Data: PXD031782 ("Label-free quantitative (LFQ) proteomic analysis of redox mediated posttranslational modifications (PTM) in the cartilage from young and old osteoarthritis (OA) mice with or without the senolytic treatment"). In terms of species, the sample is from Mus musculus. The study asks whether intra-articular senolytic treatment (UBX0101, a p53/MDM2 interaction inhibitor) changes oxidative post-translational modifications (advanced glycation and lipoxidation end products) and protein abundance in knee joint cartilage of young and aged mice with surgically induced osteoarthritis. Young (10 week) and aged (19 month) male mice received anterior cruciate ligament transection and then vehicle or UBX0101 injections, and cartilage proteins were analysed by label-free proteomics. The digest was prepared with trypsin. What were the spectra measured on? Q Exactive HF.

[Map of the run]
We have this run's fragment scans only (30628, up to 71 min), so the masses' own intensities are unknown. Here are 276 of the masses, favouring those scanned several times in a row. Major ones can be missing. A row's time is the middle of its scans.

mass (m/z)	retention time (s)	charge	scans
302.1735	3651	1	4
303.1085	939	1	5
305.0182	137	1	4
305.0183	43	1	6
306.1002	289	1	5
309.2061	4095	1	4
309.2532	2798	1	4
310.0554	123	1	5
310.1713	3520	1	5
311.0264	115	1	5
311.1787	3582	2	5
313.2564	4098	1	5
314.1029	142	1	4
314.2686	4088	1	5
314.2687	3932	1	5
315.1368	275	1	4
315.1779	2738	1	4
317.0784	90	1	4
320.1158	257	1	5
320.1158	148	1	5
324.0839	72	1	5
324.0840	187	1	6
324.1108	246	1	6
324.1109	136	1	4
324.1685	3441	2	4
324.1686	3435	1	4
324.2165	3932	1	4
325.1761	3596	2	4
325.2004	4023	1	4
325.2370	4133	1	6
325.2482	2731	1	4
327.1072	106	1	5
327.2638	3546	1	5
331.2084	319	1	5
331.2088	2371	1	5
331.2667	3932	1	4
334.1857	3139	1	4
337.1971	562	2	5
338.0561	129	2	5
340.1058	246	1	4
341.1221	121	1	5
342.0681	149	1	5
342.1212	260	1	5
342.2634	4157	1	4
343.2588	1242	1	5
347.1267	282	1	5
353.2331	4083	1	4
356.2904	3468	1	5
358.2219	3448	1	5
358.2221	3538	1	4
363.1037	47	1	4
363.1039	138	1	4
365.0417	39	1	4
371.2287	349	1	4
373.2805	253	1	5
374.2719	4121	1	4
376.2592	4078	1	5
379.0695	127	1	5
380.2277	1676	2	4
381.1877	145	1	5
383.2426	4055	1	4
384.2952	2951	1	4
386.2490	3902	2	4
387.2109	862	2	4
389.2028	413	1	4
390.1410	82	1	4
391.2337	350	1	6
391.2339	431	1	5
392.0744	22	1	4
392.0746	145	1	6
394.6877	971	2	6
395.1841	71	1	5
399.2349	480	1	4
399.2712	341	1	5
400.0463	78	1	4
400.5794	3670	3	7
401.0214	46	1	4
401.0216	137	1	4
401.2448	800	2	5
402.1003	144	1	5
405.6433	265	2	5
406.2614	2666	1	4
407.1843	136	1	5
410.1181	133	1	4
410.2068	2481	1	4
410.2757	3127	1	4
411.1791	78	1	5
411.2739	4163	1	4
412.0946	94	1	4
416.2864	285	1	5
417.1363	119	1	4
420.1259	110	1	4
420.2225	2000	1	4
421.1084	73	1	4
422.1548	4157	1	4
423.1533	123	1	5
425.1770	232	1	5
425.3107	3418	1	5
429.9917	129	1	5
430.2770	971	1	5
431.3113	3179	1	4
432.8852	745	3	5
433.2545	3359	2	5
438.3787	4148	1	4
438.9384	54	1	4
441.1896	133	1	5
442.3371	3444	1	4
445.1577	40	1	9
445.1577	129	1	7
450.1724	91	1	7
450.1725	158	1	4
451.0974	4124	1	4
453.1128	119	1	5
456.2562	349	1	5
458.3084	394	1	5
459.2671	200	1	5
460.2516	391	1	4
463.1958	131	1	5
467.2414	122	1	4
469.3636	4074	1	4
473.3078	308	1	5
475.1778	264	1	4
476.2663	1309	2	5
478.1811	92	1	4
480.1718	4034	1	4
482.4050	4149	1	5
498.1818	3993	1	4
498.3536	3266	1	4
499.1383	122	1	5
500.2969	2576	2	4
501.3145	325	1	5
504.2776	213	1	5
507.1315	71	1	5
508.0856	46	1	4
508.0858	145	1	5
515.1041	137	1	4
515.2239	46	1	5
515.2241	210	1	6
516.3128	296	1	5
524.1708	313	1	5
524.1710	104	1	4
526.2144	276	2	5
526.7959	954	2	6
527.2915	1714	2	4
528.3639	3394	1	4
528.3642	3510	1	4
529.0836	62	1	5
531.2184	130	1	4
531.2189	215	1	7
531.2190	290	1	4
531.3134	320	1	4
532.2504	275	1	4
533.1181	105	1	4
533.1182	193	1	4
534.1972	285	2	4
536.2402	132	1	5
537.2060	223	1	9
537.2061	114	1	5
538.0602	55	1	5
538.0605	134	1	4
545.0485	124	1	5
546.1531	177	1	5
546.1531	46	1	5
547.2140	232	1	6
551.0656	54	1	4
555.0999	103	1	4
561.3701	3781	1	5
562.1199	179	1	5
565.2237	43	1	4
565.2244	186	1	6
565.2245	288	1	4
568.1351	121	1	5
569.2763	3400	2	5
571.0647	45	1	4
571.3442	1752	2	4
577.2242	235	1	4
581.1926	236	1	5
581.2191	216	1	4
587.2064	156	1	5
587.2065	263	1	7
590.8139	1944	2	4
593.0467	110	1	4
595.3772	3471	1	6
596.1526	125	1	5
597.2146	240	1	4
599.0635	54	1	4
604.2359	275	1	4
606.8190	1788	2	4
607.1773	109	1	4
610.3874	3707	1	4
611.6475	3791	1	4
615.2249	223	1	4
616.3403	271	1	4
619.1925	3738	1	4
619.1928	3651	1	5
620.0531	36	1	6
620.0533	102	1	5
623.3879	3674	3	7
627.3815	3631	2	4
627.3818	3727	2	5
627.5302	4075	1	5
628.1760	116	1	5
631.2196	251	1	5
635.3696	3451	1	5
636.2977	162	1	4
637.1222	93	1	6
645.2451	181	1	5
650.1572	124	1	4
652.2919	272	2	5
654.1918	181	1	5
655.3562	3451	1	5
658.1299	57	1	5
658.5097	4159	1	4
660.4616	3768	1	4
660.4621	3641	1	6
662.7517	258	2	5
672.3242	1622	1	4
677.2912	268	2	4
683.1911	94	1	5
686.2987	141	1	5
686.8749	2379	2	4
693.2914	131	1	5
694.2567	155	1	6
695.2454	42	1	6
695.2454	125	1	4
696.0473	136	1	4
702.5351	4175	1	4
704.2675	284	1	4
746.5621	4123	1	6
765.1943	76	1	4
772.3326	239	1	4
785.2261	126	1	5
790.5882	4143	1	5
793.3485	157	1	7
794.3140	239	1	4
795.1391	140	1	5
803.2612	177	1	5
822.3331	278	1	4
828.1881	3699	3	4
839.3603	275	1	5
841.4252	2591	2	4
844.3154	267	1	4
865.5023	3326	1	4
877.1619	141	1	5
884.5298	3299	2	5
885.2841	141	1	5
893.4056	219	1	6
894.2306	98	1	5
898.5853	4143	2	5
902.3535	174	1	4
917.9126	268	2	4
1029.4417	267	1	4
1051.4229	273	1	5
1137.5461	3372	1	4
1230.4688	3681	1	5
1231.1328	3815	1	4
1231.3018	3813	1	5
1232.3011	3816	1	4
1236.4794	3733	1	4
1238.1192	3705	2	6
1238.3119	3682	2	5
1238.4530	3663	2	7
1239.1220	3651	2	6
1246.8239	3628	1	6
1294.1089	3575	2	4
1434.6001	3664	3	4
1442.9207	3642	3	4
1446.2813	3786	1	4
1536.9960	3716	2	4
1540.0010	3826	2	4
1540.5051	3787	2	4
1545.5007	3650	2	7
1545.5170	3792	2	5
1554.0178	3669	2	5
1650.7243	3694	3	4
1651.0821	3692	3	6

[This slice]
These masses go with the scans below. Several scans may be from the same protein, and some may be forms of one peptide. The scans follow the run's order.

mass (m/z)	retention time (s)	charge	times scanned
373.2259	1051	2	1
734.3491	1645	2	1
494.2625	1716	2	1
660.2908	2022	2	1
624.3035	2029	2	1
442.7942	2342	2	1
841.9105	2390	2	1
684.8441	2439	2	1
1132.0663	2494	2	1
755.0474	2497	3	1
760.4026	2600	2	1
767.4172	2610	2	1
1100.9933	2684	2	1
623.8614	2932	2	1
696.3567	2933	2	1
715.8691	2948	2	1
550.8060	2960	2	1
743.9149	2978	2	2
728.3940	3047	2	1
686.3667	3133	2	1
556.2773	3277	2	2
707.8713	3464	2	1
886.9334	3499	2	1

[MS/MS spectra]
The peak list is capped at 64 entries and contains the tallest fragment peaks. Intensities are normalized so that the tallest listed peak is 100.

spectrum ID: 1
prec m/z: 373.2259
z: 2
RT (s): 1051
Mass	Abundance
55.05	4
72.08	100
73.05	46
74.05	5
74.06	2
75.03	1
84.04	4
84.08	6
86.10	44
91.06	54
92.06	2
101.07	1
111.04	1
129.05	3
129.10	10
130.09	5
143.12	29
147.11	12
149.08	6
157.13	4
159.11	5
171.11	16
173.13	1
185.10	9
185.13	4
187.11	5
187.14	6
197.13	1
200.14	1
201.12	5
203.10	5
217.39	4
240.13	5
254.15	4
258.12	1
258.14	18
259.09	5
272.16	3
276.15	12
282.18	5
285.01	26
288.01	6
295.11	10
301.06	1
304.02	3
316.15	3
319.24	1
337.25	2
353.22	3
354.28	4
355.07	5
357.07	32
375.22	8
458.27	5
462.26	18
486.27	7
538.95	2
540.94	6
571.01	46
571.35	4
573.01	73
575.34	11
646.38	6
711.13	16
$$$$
Annotated peaks: 147.11: y1 +K, 276.15: y2 +E, 375.22: y3 +V, 462.26: y4 +S, 575.34: y5 +I, 646.38: y6 +A, 171.11: b2 +VA, 129.10: y1-18, 130.09: y1-17, 258.14: y2-18, 353.22: b4-18, 143.12: a2, 254.15: int AIS-18, 272.16: int AIS, 316.15: int SVE, 72.08: imm. V, 84.04: imm. E-18, 84.08: imm. K-17, 86.10: imm. L/I
Matches:
- VAISVEK	very high
Protein: Collagen alpha-1(XI) chain (Col11a1, Q61245)

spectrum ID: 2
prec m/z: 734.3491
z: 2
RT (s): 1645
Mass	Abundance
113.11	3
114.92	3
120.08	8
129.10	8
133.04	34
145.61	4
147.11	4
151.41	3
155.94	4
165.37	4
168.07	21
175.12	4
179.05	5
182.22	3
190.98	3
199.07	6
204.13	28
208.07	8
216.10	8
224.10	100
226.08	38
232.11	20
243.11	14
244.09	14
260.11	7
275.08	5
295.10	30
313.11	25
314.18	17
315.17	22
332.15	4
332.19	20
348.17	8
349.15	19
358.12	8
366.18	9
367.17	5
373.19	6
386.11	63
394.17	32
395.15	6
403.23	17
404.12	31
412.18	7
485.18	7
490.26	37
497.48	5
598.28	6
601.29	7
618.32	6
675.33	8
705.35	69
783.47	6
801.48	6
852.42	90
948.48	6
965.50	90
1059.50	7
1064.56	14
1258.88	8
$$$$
Annotated peaks: 147.11: y1 +K, 204.13: y2 +G, 332.19: y3 +Q, 403.23: y4 +A, 490.26: y5 +S, 618.32: y6 +Q, 705.35: y7 +S, 852.42: y8 +F, 965.50: y9 +L, 1064.56: y10 +V, 244.09: b2 +EN, 404.12: b3 +C[+57.0215], 129.10: y1-18, 314.18: y3-18, 315.17: y3-17, 601.29: y6-17, 948.48: y9-17, 226.08: b2-18, 386.11: b3-18, 485.18: b4-18, 216.10: a2, 232.11: int C[+57.0215]V-28, 260.11: int C[+57.0215]V, 275.08: int NC[+57.0215], 373.19: int C[+57.0215]VL, 120.08: imm. F, 133.04: imm. C(cam)
Matches:
- ENC[+57.0215]VLFSQSAQGK	very high
Protein: C-type lectin domain family 3 member A (Clec3a, Q9EPW4)

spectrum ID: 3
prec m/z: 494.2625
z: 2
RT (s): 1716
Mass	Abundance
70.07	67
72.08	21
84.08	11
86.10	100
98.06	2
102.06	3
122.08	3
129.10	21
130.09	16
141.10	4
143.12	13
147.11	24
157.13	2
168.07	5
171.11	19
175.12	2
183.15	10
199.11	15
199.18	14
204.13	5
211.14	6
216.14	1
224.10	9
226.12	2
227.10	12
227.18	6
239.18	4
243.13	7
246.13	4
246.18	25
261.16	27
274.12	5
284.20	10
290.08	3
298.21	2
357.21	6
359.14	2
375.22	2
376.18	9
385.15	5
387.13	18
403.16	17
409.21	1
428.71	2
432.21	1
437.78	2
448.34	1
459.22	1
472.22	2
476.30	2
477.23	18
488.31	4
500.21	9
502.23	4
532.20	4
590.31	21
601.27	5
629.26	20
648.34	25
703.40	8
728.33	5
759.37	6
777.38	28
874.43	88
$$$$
Annotated peaks: 147.11: y1 +K, 246.18: y2 +V, 375.22: y3 +E, 488.31: y4 +L, 648.34: y5 +C[+57.0215], 777.38: y6 +E, 874.43: y7 +P, 211.14: b2 +LP, 500.21: b4 +EC[+57.0215], 129.10: y1-18, 130.09: y1-17, 357.21: y3-18, 759.37: y6-18, 428.71: y7-18(2+), 183.15: a2, 472.22: a4, 199.11: int PE-28, 227.10: int PE, 243.13: int LE, 246.13: int C[+57.0215]L-28, 274.12: int C[+57.0215]L, 290.08: int EC[+57.0215], 385.15: int EC[+57.0215]L-18, 387.13: int PEC[+57.0215], 403.16: int EC[+57.0215]L, 532.20: int EC[+57.0215]LE, 629.26: int PEC[+57.0215]LE, 728.33: int PEC[+57.0215]LEV, 70.07: imm. P, 72.08: imm. V, 84.08: imm. K-17, 86.10: imm. L/I, 102.06: imm. E
Matches:
- LPEC[+57.0215]LEVK	very high
Protein: Beta-2-glycoprotein 1 (Apoh, Q01339)

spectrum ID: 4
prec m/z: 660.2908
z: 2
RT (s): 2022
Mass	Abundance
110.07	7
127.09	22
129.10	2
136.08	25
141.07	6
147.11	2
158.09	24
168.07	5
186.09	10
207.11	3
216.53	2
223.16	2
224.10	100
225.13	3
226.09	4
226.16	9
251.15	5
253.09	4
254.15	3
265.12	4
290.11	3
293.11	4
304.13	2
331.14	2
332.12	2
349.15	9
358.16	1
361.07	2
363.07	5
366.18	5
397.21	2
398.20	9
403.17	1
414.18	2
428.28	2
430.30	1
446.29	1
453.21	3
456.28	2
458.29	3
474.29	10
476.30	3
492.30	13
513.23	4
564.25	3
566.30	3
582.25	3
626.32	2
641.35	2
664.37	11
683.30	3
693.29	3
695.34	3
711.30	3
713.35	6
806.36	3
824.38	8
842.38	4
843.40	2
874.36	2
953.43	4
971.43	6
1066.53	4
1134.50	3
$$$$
Annotated peaks: 398.20: y3 +HLE, 513.23: y4 +D, 626.32: y5 +L, 713.35: y6 +S, 971.43: y8 +EE, 1134.50: y9 +Y, 186.09: b2 +NA, 349.15: b3 +Y, 695.34: y6-18, 824.38: y7-18, 953.43: y8-18, 331.14: b3-18, 332.12: b3-17, 158.09: a2, 366.18: int LDH, 453.21: int SLDH, 110.07: imm. H, 136.08: imm. Y
Matches:
- NAYEESLDHLE	very high
Protein: Myosin-1 (Myh1, Q5SX40) (or a close relative)

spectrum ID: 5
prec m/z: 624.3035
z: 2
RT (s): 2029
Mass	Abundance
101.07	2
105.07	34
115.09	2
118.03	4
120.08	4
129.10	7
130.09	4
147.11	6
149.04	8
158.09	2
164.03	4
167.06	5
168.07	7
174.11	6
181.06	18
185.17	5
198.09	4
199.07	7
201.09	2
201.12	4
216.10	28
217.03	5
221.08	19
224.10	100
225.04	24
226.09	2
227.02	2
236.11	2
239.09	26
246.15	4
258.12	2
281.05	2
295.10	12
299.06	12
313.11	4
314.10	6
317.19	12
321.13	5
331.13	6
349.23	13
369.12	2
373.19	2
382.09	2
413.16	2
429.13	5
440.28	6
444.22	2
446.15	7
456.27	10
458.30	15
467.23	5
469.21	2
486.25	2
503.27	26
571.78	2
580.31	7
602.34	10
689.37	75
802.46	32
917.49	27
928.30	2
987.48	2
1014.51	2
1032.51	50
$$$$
Annotated peaks: 246.15: y2 +AR, 317.19: y3 +A, 503.27: y4 +W, 602.34: y5 +V, 689.37: y6 +S, 802.46: y7 +I, 917.49: y8 +D, 1032.51: y9 +D, 216.10: b2 +SQ, 331.13: b3 +D, 446.15: b4 +D, 158.09: y1-17, 486.25: y4-17, 1014.51: y9-18, 571.78: y10-18(2+), 198.09: b2-18, 199.07: b2-17, 313.11: b3-18, 314.10: b3-17, 429.13: b4-17, 201.12: int IS, 258.12: int WA, 373.19: int SVW, 101.07: imm. Q
Matches:
- SQDDISVWAAR	very high
Protein: Matrilin-4 (Matn4, O89029)

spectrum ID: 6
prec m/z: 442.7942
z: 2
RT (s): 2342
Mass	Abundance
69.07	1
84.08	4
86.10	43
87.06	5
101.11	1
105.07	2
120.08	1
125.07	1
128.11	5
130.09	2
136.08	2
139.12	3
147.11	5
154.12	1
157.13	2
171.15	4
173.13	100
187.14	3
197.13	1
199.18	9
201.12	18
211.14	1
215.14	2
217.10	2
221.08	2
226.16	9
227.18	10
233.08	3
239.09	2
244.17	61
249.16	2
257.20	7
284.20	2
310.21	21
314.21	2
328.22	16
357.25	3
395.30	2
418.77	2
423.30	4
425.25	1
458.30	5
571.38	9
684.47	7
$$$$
Annotated peaks: 147.11: y1 +K, 244.17: y2 +P, 357.25: y3 +I, 458.30: y4 +T, 571.38: y5 +L, 684.47: y6 +I, 201.12: b2 +SI, 314.21: b3 +I, 130.09: y1-17, 226.16: y2-18, 173.13: a2, 187.14: int LT-28, 197.13: int LT-18, 199.18: int II-28, 211.14: int IP, 215.14: int LT, 227.18: int II, 310.21: int ILT-18, 328.22: int ILT, 84.08: imm. K-17, 86.10: imm. L/I, 101.11: imm. K
Matches:
- SIILTIPK	very high
Protein: Coagulation factor XIII A chain (F13a1, Q8BH61)

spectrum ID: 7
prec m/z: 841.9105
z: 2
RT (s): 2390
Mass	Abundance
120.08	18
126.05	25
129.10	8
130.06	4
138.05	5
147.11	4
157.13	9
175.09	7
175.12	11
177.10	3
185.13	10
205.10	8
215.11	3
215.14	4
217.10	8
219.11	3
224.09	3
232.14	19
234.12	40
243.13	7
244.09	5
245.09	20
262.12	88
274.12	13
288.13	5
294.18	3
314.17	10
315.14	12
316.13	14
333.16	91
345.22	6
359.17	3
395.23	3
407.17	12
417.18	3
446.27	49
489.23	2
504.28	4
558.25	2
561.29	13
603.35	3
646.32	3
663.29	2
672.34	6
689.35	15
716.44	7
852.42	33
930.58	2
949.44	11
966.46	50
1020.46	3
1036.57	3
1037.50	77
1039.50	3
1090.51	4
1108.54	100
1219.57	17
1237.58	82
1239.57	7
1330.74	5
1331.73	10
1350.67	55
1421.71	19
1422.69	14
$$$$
Annotated peaks: 175.12: y1 +R, 232.14: y2 +G, 345.22: y3 +I, 446.27: y4 +T, 561.29: y5 +D, 689.35: y6 +Q, 852.42: y7 +Y, 966.46: y8 +N, 1037.50: y9 +A, 1108.54: y10 +A, 1237.58: y11 +E, 1350.67: y12 +L, 1421.71: y13 +A, 262.12: b2 +NF, 333.16: b3 +A, 646.32: b6 +LEA, 215.11: y2-17, 672.34: y6-17, 949.44: y8-17, 1020.46: y9-17, 1219.57: y11-18, 245.09: b2-17, 315.14: b3-18, 316.13: b3-17, 234.12: a2, 157.13: int AL-28, 185.13: int AL, 215.14: int TI, 219.11: int FA, 243.13: int LE, 244.09: int QD, 314.17: int ALE, 120.08: imm. F
Matches:
- NFALEAANYQDTIGR	very high
Protein: Vimentin (Vim, P20152)

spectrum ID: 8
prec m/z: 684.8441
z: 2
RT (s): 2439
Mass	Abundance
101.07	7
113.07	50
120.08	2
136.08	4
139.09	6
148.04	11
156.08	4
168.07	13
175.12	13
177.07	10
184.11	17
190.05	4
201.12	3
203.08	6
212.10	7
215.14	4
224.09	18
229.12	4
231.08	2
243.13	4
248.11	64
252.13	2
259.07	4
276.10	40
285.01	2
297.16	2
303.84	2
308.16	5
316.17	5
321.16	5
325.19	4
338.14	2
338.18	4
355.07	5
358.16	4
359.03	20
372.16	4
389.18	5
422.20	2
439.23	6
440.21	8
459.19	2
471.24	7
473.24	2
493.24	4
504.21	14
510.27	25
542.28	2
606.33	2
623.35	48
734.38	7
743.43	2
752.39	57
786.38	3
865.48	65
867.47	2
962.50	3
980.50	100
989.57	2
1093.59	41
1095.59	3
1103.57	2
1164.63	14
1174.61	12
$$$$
Annotated peaks: 175.12: y1 +R, 338.18: y2 +Y, 439.23: y3 +T, 510.27: y4 +A, 623.35: y5 +I, 752.39: y6 +E, 865.48: y7 +I, 980.50: y8 +D, 1093.59: y9 +L, 1164.63: y10 +A, 276.10: b2 +[+57.0215]-M[+15.9949]A, 389.18: b3 +L, 504.21: b4 +D, 321.16: y2-17, 422.20: y3-17, 493.24: y4-17, 606.33: y5-17, 734.38: y6-18, 962.50: y8-18, 212.10: b2-64, 325.19: b3-64, 440.21: b4-64, 177.07: a1, 248.11: a2, 201.12: int LD-28, 215.14: int IE-28, 229.12: int LD, 243.13: int IE, 358.16: int DIE, 471.24: int LDIE, 136.08: imm. Y
Matches:
- [+57.0215]-M[+15.9949]ALDIEIATYR	high
Protein: Vimentin (Vim, P20152) (or a close relative)

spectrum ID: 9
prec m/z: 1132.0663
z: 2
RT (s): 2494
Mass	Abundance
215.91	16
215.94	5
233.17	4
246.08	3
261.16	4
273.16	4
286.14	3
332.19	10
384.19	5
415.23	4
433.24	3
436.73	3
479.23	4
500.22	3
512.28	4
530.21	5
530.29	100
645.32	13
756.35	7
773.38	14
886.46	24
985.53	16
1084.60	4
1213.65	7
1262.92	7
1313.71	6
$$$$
Annotated peaks: 332.19: y3 +GQK, 530.29: y5 +PT, 645.32: y6 +D, 773.38: y7 +Q, 886.46: y8 +I, 985.53: y9 +V, 1084.60: y10 +V, 1213.65: y11 +E, 261.16: b2 +IF, 512.28: y5-18, 756.35: y7-17, 415.23: b4-18, 233.17: a2, 286.14: int GEV, 384.19: int PTGQ
Matches:
- IFTAGAGM[+15.9949]GEVEVVIQDPTGQK	high
Protein: Filamin-A (Flna, Q8BTM8)

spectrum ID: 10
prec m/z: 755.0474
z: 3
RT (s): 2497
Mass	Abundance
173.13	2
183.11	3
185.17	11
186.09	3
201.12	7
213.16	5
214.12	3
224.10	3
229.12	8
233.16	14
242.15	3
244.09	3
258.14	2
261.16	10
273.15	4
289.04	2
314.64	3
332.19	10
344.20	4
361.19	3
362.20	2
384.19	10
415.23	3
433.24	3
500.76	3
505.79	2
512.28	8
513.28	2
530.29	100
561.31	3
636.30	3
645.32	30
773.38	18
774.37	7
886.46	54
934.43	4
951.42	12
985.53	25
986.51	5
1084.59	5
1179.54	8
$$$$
The same neutral mass as scan 9, in a different charge state and at about the same time. Recurring here: that scan's b2, y3, y5, y6, y7, y8, y9 and y10.
Annotated peaks: 332.19: y3 +GQK, 530.29: y5 +PT, 645.32: y6 +D, 773.38: y7 +Q, 886.46: y8 +I, 985.53: y9 +V, 1084.59: y10 +V, 261.16: b2 +IF, 362.20: b3 +T, 433.24: b4 +A, 561.31: b6 +GA, 951.42: b10, 1179.54: b12 +VE, 258.14: y2-17, 512.28: y5-18, 344.20: b3-18, 415.23: b4-18, 233.16: a2, 185.17: int VI-28, 186.09: int GQ, 201.12: int EV-28, 213.16: int VI, 229.12: int EV, 242.15: int IQ, 244.09: int QD, 384.19: int PTGQ
Matches:
- IFTAGAGM[+15.9949]GEVEVVIQDPTGQK	very high
Protein: Filamin-A (Flna, Q8BTM8)

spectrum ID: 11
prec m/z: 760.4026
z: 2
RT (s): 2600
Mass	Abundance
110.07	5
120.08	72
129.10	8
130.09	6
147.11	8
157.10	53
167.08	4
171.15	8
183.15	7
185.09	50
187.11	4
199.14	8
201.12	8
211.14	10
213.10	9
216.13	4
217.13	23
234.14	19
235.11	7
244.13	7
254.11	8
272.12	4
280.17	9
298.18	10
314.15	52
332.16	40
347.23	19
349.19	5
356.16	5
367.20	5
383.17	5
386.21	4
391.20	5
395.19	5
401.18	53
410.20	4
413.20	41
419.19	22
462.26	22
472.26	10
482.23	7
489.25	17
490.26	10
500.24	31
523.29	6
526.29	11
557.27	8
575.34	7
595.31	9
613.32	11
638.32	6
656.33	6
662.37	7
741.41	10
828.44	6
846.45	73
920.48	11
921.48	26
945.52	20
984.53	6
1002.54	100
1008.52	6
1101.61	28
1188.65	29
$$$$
Annotated peaks: 147.11: y1 +K, 234.14: y2 +S, 347.23: y3 +L, 462.26: y4 +D, 575.34: y5 +L, 662.37: y6 +S, 846.45: y8 +SP, 945.52: y9 +V, 1002.54: y10 +G, 1101.61: y11 +V, 1188.65: y12 +S, 185.09: b2 +SP, 332.16: b3 +F, 419.19: b4 +S, 129.10: y1-18, 130.09: y1-17, 216.13: y2-18, 741.41: y7-18, 828.44: y8-18, 984.53: y10-18, 167.08: b2-18, 314.15: b3-18, 401.18: b4-18, 557.27: b6-18, 157.10: a2, 391.20: a4, 187.11: int SV, 201.12: int SL, 235.11: int FS, 244.13: int SVG, 254.11: int SPS-18, 272.12: int SPS, 280.17: int PSL-18, 298.18: int PSL, 413.20: int PSLD, 526.29: int PSLDL, 613.32: int PSLDLS, 120.08: imm. F
Matches:
- SPFSVGVSPSLDLSK	very high
Protein: Filamin-A (Flna, Q8BTM8)

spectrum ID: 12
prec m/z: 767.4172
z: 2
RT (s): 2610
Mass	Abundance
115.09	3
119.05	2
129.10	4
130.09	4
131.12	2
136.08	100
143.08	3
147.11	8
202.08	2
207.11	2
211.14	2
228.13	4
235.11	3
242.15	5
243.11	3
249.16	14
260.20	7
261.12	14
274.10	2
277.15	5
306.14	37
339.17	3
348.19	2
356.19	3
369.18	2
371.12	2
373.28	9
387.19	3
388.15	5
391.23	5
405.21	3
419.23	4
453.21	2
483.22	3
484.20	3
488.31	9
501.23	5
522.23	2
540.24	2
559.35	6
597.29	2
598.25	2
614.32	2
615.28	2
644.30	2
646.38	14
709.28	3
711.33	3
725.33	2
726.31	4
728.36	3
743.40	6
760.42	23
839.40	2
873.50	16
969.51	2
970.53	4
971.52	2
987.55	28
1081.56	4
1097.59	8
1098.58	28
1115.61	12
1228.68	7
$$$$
Annotated peaks: 147.11: y1 +K, 260.20: y2 +L, 373.28: y3 +L, 488.31: y4 +D, 559.35: y5 +A, 646.38: y6 +S, 760.42: y7 +N, 873.50: y8 +L, 987.55: y9 +N, 1115.61: y10 +Q, 1228.68: y11 +L, 143.08: b2 +AA, 306.14: b3 +Y, 419.23: b4 +L, 129.10: y1-18, 130.09: y1-17, 743.40: y7-17, 970.53: y9-17, 1097.59: y10-18, 1098.58: y10-17, 644.30: b6-17, 115.09: a2, 391.23: a4, 202.08: int NS, 207.11: int AY-28, 228.13: int NL, 235.11: int AY, 242.15: int LQ, 243.11: int QN, 249.16: int YL-28, 274.10: int SAD, 277.15: int YL, 348.19: int AYL, 356.19: int LQN, 387.19: int SADL, 388.15: int NSAD, 405.21: int YLQ, 136.08: imm. Y
Matches:
- AAYLQNLNSADLLK	very high
Protein: Myosin-1 (Myh1, Q5SX40)

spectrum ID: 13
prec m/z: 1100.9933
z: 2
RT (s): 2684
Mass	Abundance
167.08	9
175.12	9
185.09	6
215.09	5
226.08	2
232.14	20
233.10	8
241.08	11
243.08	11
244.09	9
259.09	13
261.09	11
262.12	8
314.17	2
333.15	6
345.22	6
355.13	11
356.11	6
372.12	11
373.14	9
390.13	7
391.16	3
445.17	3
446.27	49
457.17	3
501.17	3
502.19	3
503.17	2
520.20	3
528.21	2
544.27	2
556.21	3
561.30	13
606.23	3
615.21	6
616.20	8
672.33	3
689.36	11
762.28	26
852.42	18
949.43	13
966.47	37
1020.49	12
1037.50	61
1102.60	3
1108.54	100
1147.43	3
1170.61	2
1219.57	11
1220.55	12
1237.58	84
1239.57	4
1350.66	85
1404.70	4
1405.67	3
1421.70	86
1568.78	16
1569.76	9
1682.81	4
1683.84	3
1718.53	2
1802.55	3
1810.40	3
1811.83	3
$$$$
Relative to scan 7, the neutral mass is about 518.17 Da heavier. Shared peaks include that scan's y6, y7, y8, y9, y10, y11, y12 and y13.
Annotated peaks: 175.12: y1 +R, 232.14: y2 +G, 345.22: y3 +I, 446.27: y4 +T, 561.30: y5 +D, 689.36: y6 +Q, 852.42: y7 +Y, 966.47: y8 +N, 1037.50: y9 +A, 1108.54: y10 +A, 1237.58: y11 +E, 1350.66: y12 +L, 1421.70: y13 +A, 1568.78: y14 +F, 1682.81: y15 +N, 1811.83: y16 +E, 261.09: b2 +EM, 390.13: b3 +E, 544.27: y5-17, 672.33: y6-17, 949.43: y8-17, 1219.57: y11-18, 1220.55: y11-17, 243.08: b2-18, 372.12: b3-18, 501.17: b4-18, 615.21: b5-18, 616.20: b5-17, 762.28: b6-18, 233.10: a2, 226.08: int EN-18, 241.08: int EE-18, 244.09: int EN, 259.09: int EE, 262.12: int NF, 314.17: int ALE, 333.15: int NFA, 355.13: int EEN-18, 373.14: int EEN, 391.16: int ENF
Matches:
- EMEENFALEAANYQDTIGR	very high
Protein: Vimentin (Vim, P20152)

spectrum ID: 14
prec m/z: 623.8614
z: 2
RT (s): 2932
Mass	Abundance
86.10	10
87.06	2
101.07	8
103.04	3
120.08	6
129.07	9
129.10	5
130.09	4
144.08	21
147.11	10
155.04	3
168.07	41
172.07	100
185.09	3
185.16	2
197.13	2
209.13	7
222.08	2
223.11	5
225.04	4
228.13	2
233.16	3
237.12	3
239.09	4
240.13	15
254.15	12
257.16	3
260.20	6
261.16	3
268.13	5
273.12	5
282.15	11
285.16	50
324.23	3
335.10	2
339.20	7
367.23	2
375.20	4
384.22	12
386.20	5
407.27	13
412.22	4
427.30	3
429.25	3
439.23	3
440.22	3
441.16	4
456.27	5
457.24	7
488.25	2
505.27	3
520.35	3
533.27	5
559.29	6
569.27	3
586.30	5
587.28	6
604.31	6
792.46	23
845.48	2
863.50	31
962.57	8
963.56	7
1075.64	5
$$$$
Annotated peaks: 147.11: y1 +K, 260.20: y2 +I, 407.27: y3 +F, 520.35: y4 +L, 792.46: y7 +GTN, 863.50: y8 +A, 962.57: y9 +V, 1075.64: y10 +I, 172.07: b1 +[+43.0058]-Q, 285.16: b2 +I, 384.22: b3 +V, 129.10: y1-18, 130.09: y1-17, 845.48: y8-18, 268.13: b2-17, 144.08: a1, 257.16: a2, 129.07: int AG, 228.13: int NL, 233.16: int LF-28, 261.16: int LF, 273.12: int GTN, 375.20: int NLF, 386.20: int GTNL, 86.10: imm. L/I, 87.06: imm. N, 101.07: imm. Q, 120.08: imm. F
Matches:
- [+43.0058]-QIVAGTNLFIK	high
Protein: Cystatin-B (Cstb, Q62426)

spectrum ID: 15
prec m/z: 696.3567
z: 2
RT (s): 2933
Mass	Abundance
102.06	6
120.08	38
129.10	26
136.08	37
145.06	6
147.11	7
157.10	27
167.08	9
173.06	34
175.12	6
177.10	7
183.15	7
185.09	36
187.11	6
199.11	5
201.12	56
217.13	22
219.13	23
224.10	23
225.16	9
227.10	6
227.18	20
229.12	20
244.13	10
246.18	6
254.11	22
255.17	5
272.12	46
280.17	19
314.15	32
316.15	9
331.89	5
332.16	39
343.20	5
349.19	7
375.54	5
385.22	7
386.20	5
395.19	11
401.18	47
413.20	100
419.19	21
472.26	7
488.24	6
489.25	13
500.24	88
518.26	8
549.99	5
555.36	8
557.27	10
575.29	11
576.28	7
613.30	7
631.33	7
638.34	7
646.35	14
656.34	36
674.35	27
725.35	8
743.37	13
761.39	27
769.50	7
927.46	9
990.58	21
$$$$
Relative to scan 11, this peptide measures about 128.09 Da lighter. The peaks in common include that scan's b2, b3 and b4. Shifted by that mass: that scan's y3 to 219.13 (y2 here).
Annotated peaks: 219.13: y2 +LS, 631.33: y6, 185.09: b2 +SP, 332.16: b3 +F, 419.19: b4 +S, 518.26: b5 +V, 575.29: b6 +G, 674.35: b7 +V, 761.39: b8 +S, 201.12: y2-18, 316.15: y3-18, 167.08: b2-18, 314.15: b3-18, 401.18: b4-18, 500.24: b5-18, 557.27: b6-18, 656.34: b7-18, 743.37: b8-18, 927.46: b10-18, 157.10: a2, 646.35: a7, 187.11: int SV, 229.12: int LD, 244.13: int SVG, 254.11: int SPS-18, 272.12: int SPS, 343.20: int SVGV, 413.20: int PSLD, 120.08: imm. F
Matches:
- SPFSVGVSPSLDLS	very high
Protein: Filamin-A (Flna, Q8BTM8)

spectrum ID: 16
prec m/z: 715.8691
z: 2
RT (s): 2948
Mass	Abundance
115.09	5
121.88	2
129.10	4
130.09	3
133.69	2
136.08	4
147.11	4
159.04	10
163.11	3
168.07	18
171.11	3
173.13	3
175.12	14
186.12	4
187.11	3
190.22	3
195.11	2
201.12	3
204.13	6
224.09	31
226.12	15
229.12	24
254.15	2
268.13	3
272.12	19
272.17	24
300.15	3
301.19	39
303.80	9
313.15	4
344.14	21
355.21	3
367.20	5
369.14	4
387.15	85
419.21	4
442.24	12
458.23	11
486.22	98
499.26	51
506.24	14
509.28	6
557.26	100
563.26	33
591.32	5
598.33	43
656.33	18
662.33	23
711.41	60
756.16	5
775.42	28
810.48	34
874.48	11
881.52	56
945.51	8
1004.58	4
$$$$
Annotated peaks: 175.12: y1 +R, 272.17: y2 +P, 419.21: y3 +M[+15.9949], 506.24: y4 +S, 563.26: y5 +G, 662.33: y6 +V, 775.42: y7 +L, 874.48: y8 +V, 945.51: y9 +A, 159.04: b1 +[+43.0058]-D, 272.12: b2 +L, 387.15: b3 +D, 486.22: b4 +V, 557.26: b5 +A, 656.33: b6 +V, 355.21: y3-64, 442.24: y4-64, 499.26: y5-64, 598.33: y6-64, 711.41: y7-64, 810.48: y8-64, 881.52: y9-64, 369.14: b3-18, 458.23: a4, 171.11: int VA, 201.12: int LD-28, 229.12: int LD
Matches:
- [+43.0058]-DLDVAVLVGSM[+15.9949]PR	high
Protein: Malate dehydrogenase, cytoplasmic (Mdh1, P14152)

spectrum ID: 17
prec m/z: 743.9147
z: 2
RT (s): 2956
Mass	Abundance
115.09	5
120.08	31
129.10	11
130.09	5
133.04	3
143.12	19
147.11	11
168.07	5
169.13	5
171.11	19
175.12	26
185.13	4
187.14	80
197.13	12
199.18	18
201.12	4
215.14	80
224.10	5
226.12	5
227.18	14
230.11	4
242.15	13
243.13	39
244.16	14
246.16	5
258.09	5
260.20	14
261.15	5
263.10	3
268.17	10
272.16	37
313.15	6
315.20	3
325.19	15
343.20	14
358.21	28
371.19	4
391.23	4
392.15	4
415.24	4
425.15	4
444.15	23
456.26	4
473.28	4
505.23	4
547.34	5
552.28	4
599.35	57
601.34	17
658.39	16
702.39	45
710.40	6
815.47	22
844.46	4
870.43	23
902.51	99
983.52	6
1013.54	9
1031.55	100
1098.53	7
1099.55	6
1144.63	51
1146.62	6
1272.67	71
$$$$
Annotated peaks: 175.12: y1 +R, 246.16: y2 +A, 473.28: y4 +NL, 601.34: y5 +Q, 702.39: y6 +T, 815.47: y7 +L, 902.51: y8 +S, 1031.55: y9 +E, 1144.63: y10 +L, 215.14: b2 +TL, 272.16: b3 +G, 343.20: b4 +A, 456.26: y4-17, 1013.54: y9-18, 197.13: b2-18, 325.19: b4-18, 187.14: a2, 244.16: a3, 315.20: a4, 143.12: int LG-28, 171.11: int LG, 185.13: int AL, 201.12: int SL, 230.11: int TQ, 242.15: int LGA
Matches:
- TLGALESLTQNLAR	very high
Protein: Matrilin-4 (Matn4, O89029)
Another precursor seems to contribute: IEFDIC[+57.0215]YTSVLK, charge 2, m/z 744.38; its peaks: 147.11: y1, 243.13: b2, 260.20: y2, 505.23: b4, 547.34: y5, 870.43: y7, 983.52: y8

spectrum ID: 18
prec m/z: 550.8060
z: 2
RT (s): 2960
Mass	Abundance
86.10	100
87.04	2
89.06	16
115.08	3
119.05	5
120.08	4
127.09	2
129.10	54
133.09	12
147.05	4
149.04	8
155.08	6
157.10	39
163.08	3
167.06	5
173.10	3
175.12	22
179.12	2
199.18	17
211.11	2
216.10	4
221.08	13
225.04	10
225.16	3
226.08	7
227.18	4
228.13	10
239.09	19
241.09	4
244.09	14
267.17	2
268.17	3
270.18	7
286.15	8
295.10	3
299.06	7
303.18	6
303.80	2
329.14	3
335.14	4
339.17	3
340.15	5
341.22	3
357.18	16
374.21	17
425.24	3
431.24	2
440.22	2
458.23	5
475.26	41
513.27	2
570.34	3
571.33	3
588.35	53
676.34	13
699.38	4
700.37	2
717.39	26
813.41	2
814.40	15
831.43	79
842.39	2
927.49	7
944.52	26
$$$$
Annotated peaks: 175.12: y1 +R, 303.18: y2 +Q, 374.21: y3 +A, 475.26: y4 +T, 588.35: y5 +L, 717.39: y6 +E, 831.43: y7 +N, 944.52: y8 +I, 157.10: b1 +[+43.0058]-L, 270.18: b2 +I, 513.27: b4 +NE, 286.15: y2-17, 458.23: y4-17, 570.34: y5-18, 699.38: y6-18, 813.41: y7-18, 814.40: y7-17, 927.49: y8-17, 129.10: a1, 216.10: int NE-28, 226.08: int NE-18, 228.13: int IN, 244.09: int NE, 339.17: int INE-18, 357.18: int INE, 86.10: imm. L/I
Matches:
- [+43.0058]-LINELTAQR	high
Protein: Myosin-1 (Myh1, Q5SX40) (or a close relative)

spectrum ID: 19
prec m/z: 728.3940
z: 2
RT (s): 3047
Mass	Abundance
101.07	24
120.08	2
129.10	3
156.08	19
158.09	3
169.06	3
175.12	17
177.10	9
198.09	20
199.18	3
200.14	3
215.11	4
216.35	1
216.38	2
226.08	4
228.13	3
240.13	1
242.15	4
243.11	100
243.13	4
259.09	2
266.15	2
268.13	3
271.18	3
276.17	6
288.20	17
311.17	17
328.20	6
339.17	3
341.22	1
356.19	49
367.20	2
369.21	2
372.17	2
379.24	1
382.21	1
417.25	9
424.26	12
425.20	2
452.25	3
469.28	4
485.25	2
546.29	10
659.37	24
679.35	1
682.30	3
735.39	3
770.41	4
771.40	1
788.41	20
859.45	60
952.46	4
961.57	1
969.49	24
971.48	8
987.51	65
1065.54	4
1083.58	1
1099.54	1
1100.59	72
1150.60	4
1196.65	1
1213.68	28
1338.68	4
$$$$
Annotated peaks: 175.12: y1 +R, 288.20: y2 +L, 417.25: y3 +E, 546.29: y4 +E, 659.37: y5 +I, 788.41: y6 +E, 859.45: y7 +A, 987.51: y8 +Q, 1100.59: y9 +L, 1213.68: y10 +L, 243.11: b2 +[+57.0215]-AN, 356.19: b3 +L, 469.28: b4 +L, 158.09: y1-17, 271.18: y2-17, 770.41: y6-18, 485.25: y8-18(2+), 1083.58: y9-17, 1196.65: y10-17, 226.08: b2-17, 339.17: b3-17, 452.25: b4-17, 101.07: a1, 215.11: a2, 328.20: a3, 200.14: int NL-28, 228.13: int NL, 242.15: int LQ, 243.13: int EI, 259.09: int EE, 341.22: int NLL, 372.17: int EIE
Matches:
- [+57.0215]-ANLLQAEIEELR	moderate
Protein: Myosin-1 (Myh1, Q5SX40) (or a close relative), if the peptide is right

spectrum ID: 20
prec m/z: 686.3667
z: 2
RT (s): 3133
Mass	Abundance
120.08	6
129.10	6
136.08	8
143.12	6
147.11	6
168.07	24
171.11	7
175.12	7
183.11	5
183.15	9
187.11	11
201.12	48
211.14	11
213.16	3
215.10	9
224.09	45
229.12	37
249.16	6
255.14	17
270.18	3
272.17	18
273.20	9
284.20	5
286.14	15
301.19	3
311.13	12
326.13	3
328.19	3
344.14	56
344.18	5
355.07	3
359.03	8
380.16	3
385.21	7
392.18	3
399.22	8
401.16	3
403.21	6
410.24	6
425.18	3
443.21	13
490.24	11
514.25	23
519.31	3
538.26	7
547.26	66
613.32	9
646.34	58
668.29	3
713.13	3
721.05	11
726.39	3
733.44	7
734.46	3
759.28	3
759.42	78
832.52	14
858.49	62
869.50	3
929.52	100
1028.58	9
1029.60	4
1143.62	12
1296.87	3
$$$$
Annotated peaks: 175.12: y1 +R, 272.17: y2 +P, 403.21: y3 +M, 490.24: y4 +S, 547.26: y5 +G, 646.34: y6 +V, 759.42: y7 +L, 858.49: y8 +V, 929.52: y9 +A, 1143.62: y11 +DV, 229.12: b2 +DL, 344.14: b3 +D, 443.21: b4 +V, 514.25: b5 +A, 613.32: b6 +V, 255.14: y2-17, 326.13: b3-18, 201.12: a2, 143.12: int VA-28, 171.11: int VA, 187.11: int DV-28, 213.16: int VL, 215.10: int DV, 270.18: int VAV, 284.20: int AVL, 286.14: int DVA, 328.19: int LDV, 385.21: int DVAV, 399.22: int LDVA
Matches:
- DLDVAVLVGSMPR	very high
Protein: Malate dehydrogenase, cytoplasmic (Mdh1, P14152)

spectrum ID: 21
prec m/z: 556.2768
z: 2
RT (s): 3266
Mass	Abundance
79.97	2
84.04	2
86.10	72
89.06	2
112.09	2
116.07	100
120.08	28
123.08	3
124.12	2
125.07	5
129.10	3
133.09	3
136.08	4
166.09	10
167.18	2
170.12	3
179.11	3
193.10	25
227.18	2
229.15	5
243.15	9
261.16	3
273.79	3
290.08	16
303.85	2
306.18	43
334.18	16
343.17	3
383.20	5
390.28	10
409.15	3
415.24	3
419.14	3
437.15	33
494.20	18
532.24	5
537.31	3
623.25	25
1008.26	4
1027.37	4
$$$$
Annotated peaks: 116.07: y1 +P, 229.15: y2 +I, 334.18: b2 +[+57.0215]-YI, 494.20: b3 +C[+57.0215], 623.25: b4 +E, 193.10: a1, 306.18: a2, 227.18: int II, 261.16: int FI, 290.08: int C[+57.0215]E, 419.14: int C[+57.0215]EF-18, 437.15: int C[+57.0215]EF, 84.04: imm. E-18, 86.10: imm. L/I, 120.08: imm. F, 136.08: imm. Y
Matches:
- [+57.0215]-YIC[+57.0215]EFIIP	moderate
Protein: C-type lectin domain family 3 member A (Clec3a, Q9EPW4), if the peptide is right

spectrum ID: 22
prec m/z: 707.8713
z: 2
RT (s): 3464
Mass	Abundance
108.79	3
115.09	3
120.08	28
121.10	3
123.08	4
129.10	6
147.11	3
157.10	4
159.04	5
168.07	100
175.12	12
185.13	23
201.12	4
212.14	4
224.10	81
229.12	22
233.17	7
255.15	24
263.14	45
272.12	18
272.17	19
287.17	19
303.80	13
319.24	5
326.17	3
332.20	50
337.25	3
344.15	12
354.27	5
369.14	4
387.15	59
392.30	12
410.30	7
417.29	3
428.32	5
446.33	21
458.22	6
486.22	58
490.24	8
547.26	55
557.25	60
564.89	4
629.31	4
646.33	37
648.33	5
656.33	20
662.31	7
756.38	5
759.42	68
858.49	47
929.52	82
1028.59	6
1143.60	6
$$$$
Compared with scan 16, the neutral mass is about 16.00 Da lighter. Shared peaks include scan 16's b1, b2, b3, b4, b5, b6, y1 and y2. Moved by the same mass: that scan's y4 to 490.24, y5 to 547.26, y6 to 646.33, y7 to 759.42, y8 to 858.49.
Annotated peaks: 175.12: y1 +R, 272.17: y2 +P, 490.24: y4 +SM, 547.26: y5 +G, 646.33: y6 +V, 759.42: y7 +L, 858.49: y8 +V, 929.52: y9 +A, 1028.59: y10 +V, 1143.60: y11 +D, 159.04: b1 +[+43.0058]-D, 272.12: b2 +L, 387.15: b3 +D, 486.22: b4 +V, 557.25: b5 +A, 656.33: b6 +V, 255.15: y2-17, 629.31: y6-17, 369.14: b3-18, 458.22: a4, 129.10: int VG-28, 157.10: int VG, 201.12: int LD-28, 229.12: int LD
Matches:
- [+43.0058]-DLDVAVLVGSMPR	high
Protein: Malate dehydrogenase, cytoplasmic (Mdh1, P14152)

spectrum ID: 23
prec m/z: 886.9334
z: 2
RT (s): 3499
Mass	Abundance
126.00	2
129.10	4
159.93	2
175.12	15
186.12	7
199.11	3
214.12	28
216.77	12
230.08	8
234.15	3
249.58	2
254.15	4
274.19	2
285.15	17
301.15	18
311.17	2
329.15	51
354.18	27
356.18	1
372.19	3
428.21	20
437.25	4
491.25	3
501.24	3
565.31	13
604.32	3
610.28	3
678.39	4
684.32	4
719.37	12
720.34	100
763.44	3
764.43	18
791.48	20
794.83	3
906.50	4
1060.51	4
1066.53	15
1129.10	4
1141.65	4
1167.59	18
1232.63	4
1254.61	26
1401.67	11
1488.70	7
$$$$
Annotated peaks: 175.12: y1 +R, 274.19: y2 +V, 437.25: y3 +Y, 565.31: y4 +Q, 678.39: y5 +I, 791.48: y6 +L, 906.50: y7 +D, 1066.53: y8 +C[+57.0215], 1167.59: y9 +T, 1254.61: y10 +S, 1401.67: y11 +F, 1488.70: y12 +S, 214.12: b2 +[+43.0058]-GL, 285.15: b3 +A, 372.19: b4 +S, 354.18: b4-18, 501.24: b5-18, 186.12: a2
Matches:
- [+43.0058]-GLASFSTC[+57.0215]DLIQYVR	high
Protein: Collagen alpha-6(VI) chain (Col6a6, Q8C6K9)

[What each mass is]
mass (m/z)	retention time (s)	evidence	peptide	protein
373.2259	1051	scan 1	VAISVEK	Col11a1
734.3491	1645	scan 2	ENC[+57.0215]VLFSQSAQGK	Clec3a
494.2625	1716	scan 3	LPEC[+57.0215]LEVK	Apoh
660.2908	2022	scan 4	NAYEESLDHLE	Myh1 (or a close relative)
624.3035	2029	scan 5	SQDDISVWAAR	Matn4
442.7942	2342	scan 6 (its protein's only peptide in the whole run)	SIILTIPK	F13a1 (rests on one peptide)
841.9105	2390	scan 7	NFALEAANYQDTIGR	Vim
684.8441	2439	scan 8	[+57.0215]-M[+15.9949]ALDIEIATYR	Vim (or a close relative)
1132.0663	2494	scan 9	IFTAGAGM[+15.9949]GEVEVVIQDPTGQK	Flna
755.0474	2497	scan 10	IFTAGAGM[+15.9949]GEVEVVIQDPTGQK	Flna
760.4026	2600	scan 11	SPFSVGVSPSLDLSK	Flna
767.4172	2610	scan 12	AAYLQNLNSADLLK	Myh1
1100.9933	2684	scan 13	EMEENFALEAANYQDTIGR	Vim
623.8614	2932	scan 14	[+43.0058]-QIVAGTNLFIK	Cstb
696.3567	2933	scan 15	SPFSVGVSPSLDLS	Flna
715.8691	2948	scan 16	[+43.0058]-DLDVAVLVGSM[+15.9949]PR	Mdh1
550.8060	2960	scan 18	[+43.0058]-LINELTAQR	Myh1 (or a close relative)
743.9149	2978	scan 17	TLGALESLTQNLAR	Matn4
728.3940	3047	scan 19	[+57.0215]-ANLLQAEIEELR (uncertain)	Myh1 (or a close relative), if the peptide is right
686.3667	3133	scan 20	DLDVAVLVGSMPR	Mdh1
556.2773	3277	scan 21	[+57.0215]-YIC[+57.0215]EFIIP (uncertain)	Clec3a, if the peptide is right
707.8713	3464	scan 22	[+43.0058]-DLDVAVLVGSMPR	Mdh1
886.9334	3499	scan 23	[+43.0058]-GLASFSTC[+57.0215]DLIQYVR	Col6a6

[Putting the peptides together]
- Scans 4, 12 and 18: 3 peptides of Myosin-1 (Myh1, Q5SX40). These scans cover residues 387-400, 1276-1284 and 1493-1503 of its 1942 residues. 2 of the peptides could also come from a close relative. Scan 19 may belong here too.
- Scans 5 and 17: 2 peptides of Matrilin-4 (Matn4, O89029). These scans cover residues 504-514 and 595-608 of its 624 residues.
- Scans 7, 8 and 13: 3 peptides of Vimentin (Vim, P20152). These scans cover residues 346-364 and 391-401 of its 466 residues. 1 of the peptides could also come from a close relative.
- Scans 9, 10, 11 and 15: 3 peptides of Filamin-A (Flna, Q8BTM8). These scans cover residues 406-427 and 959-973 of its 2647 residues.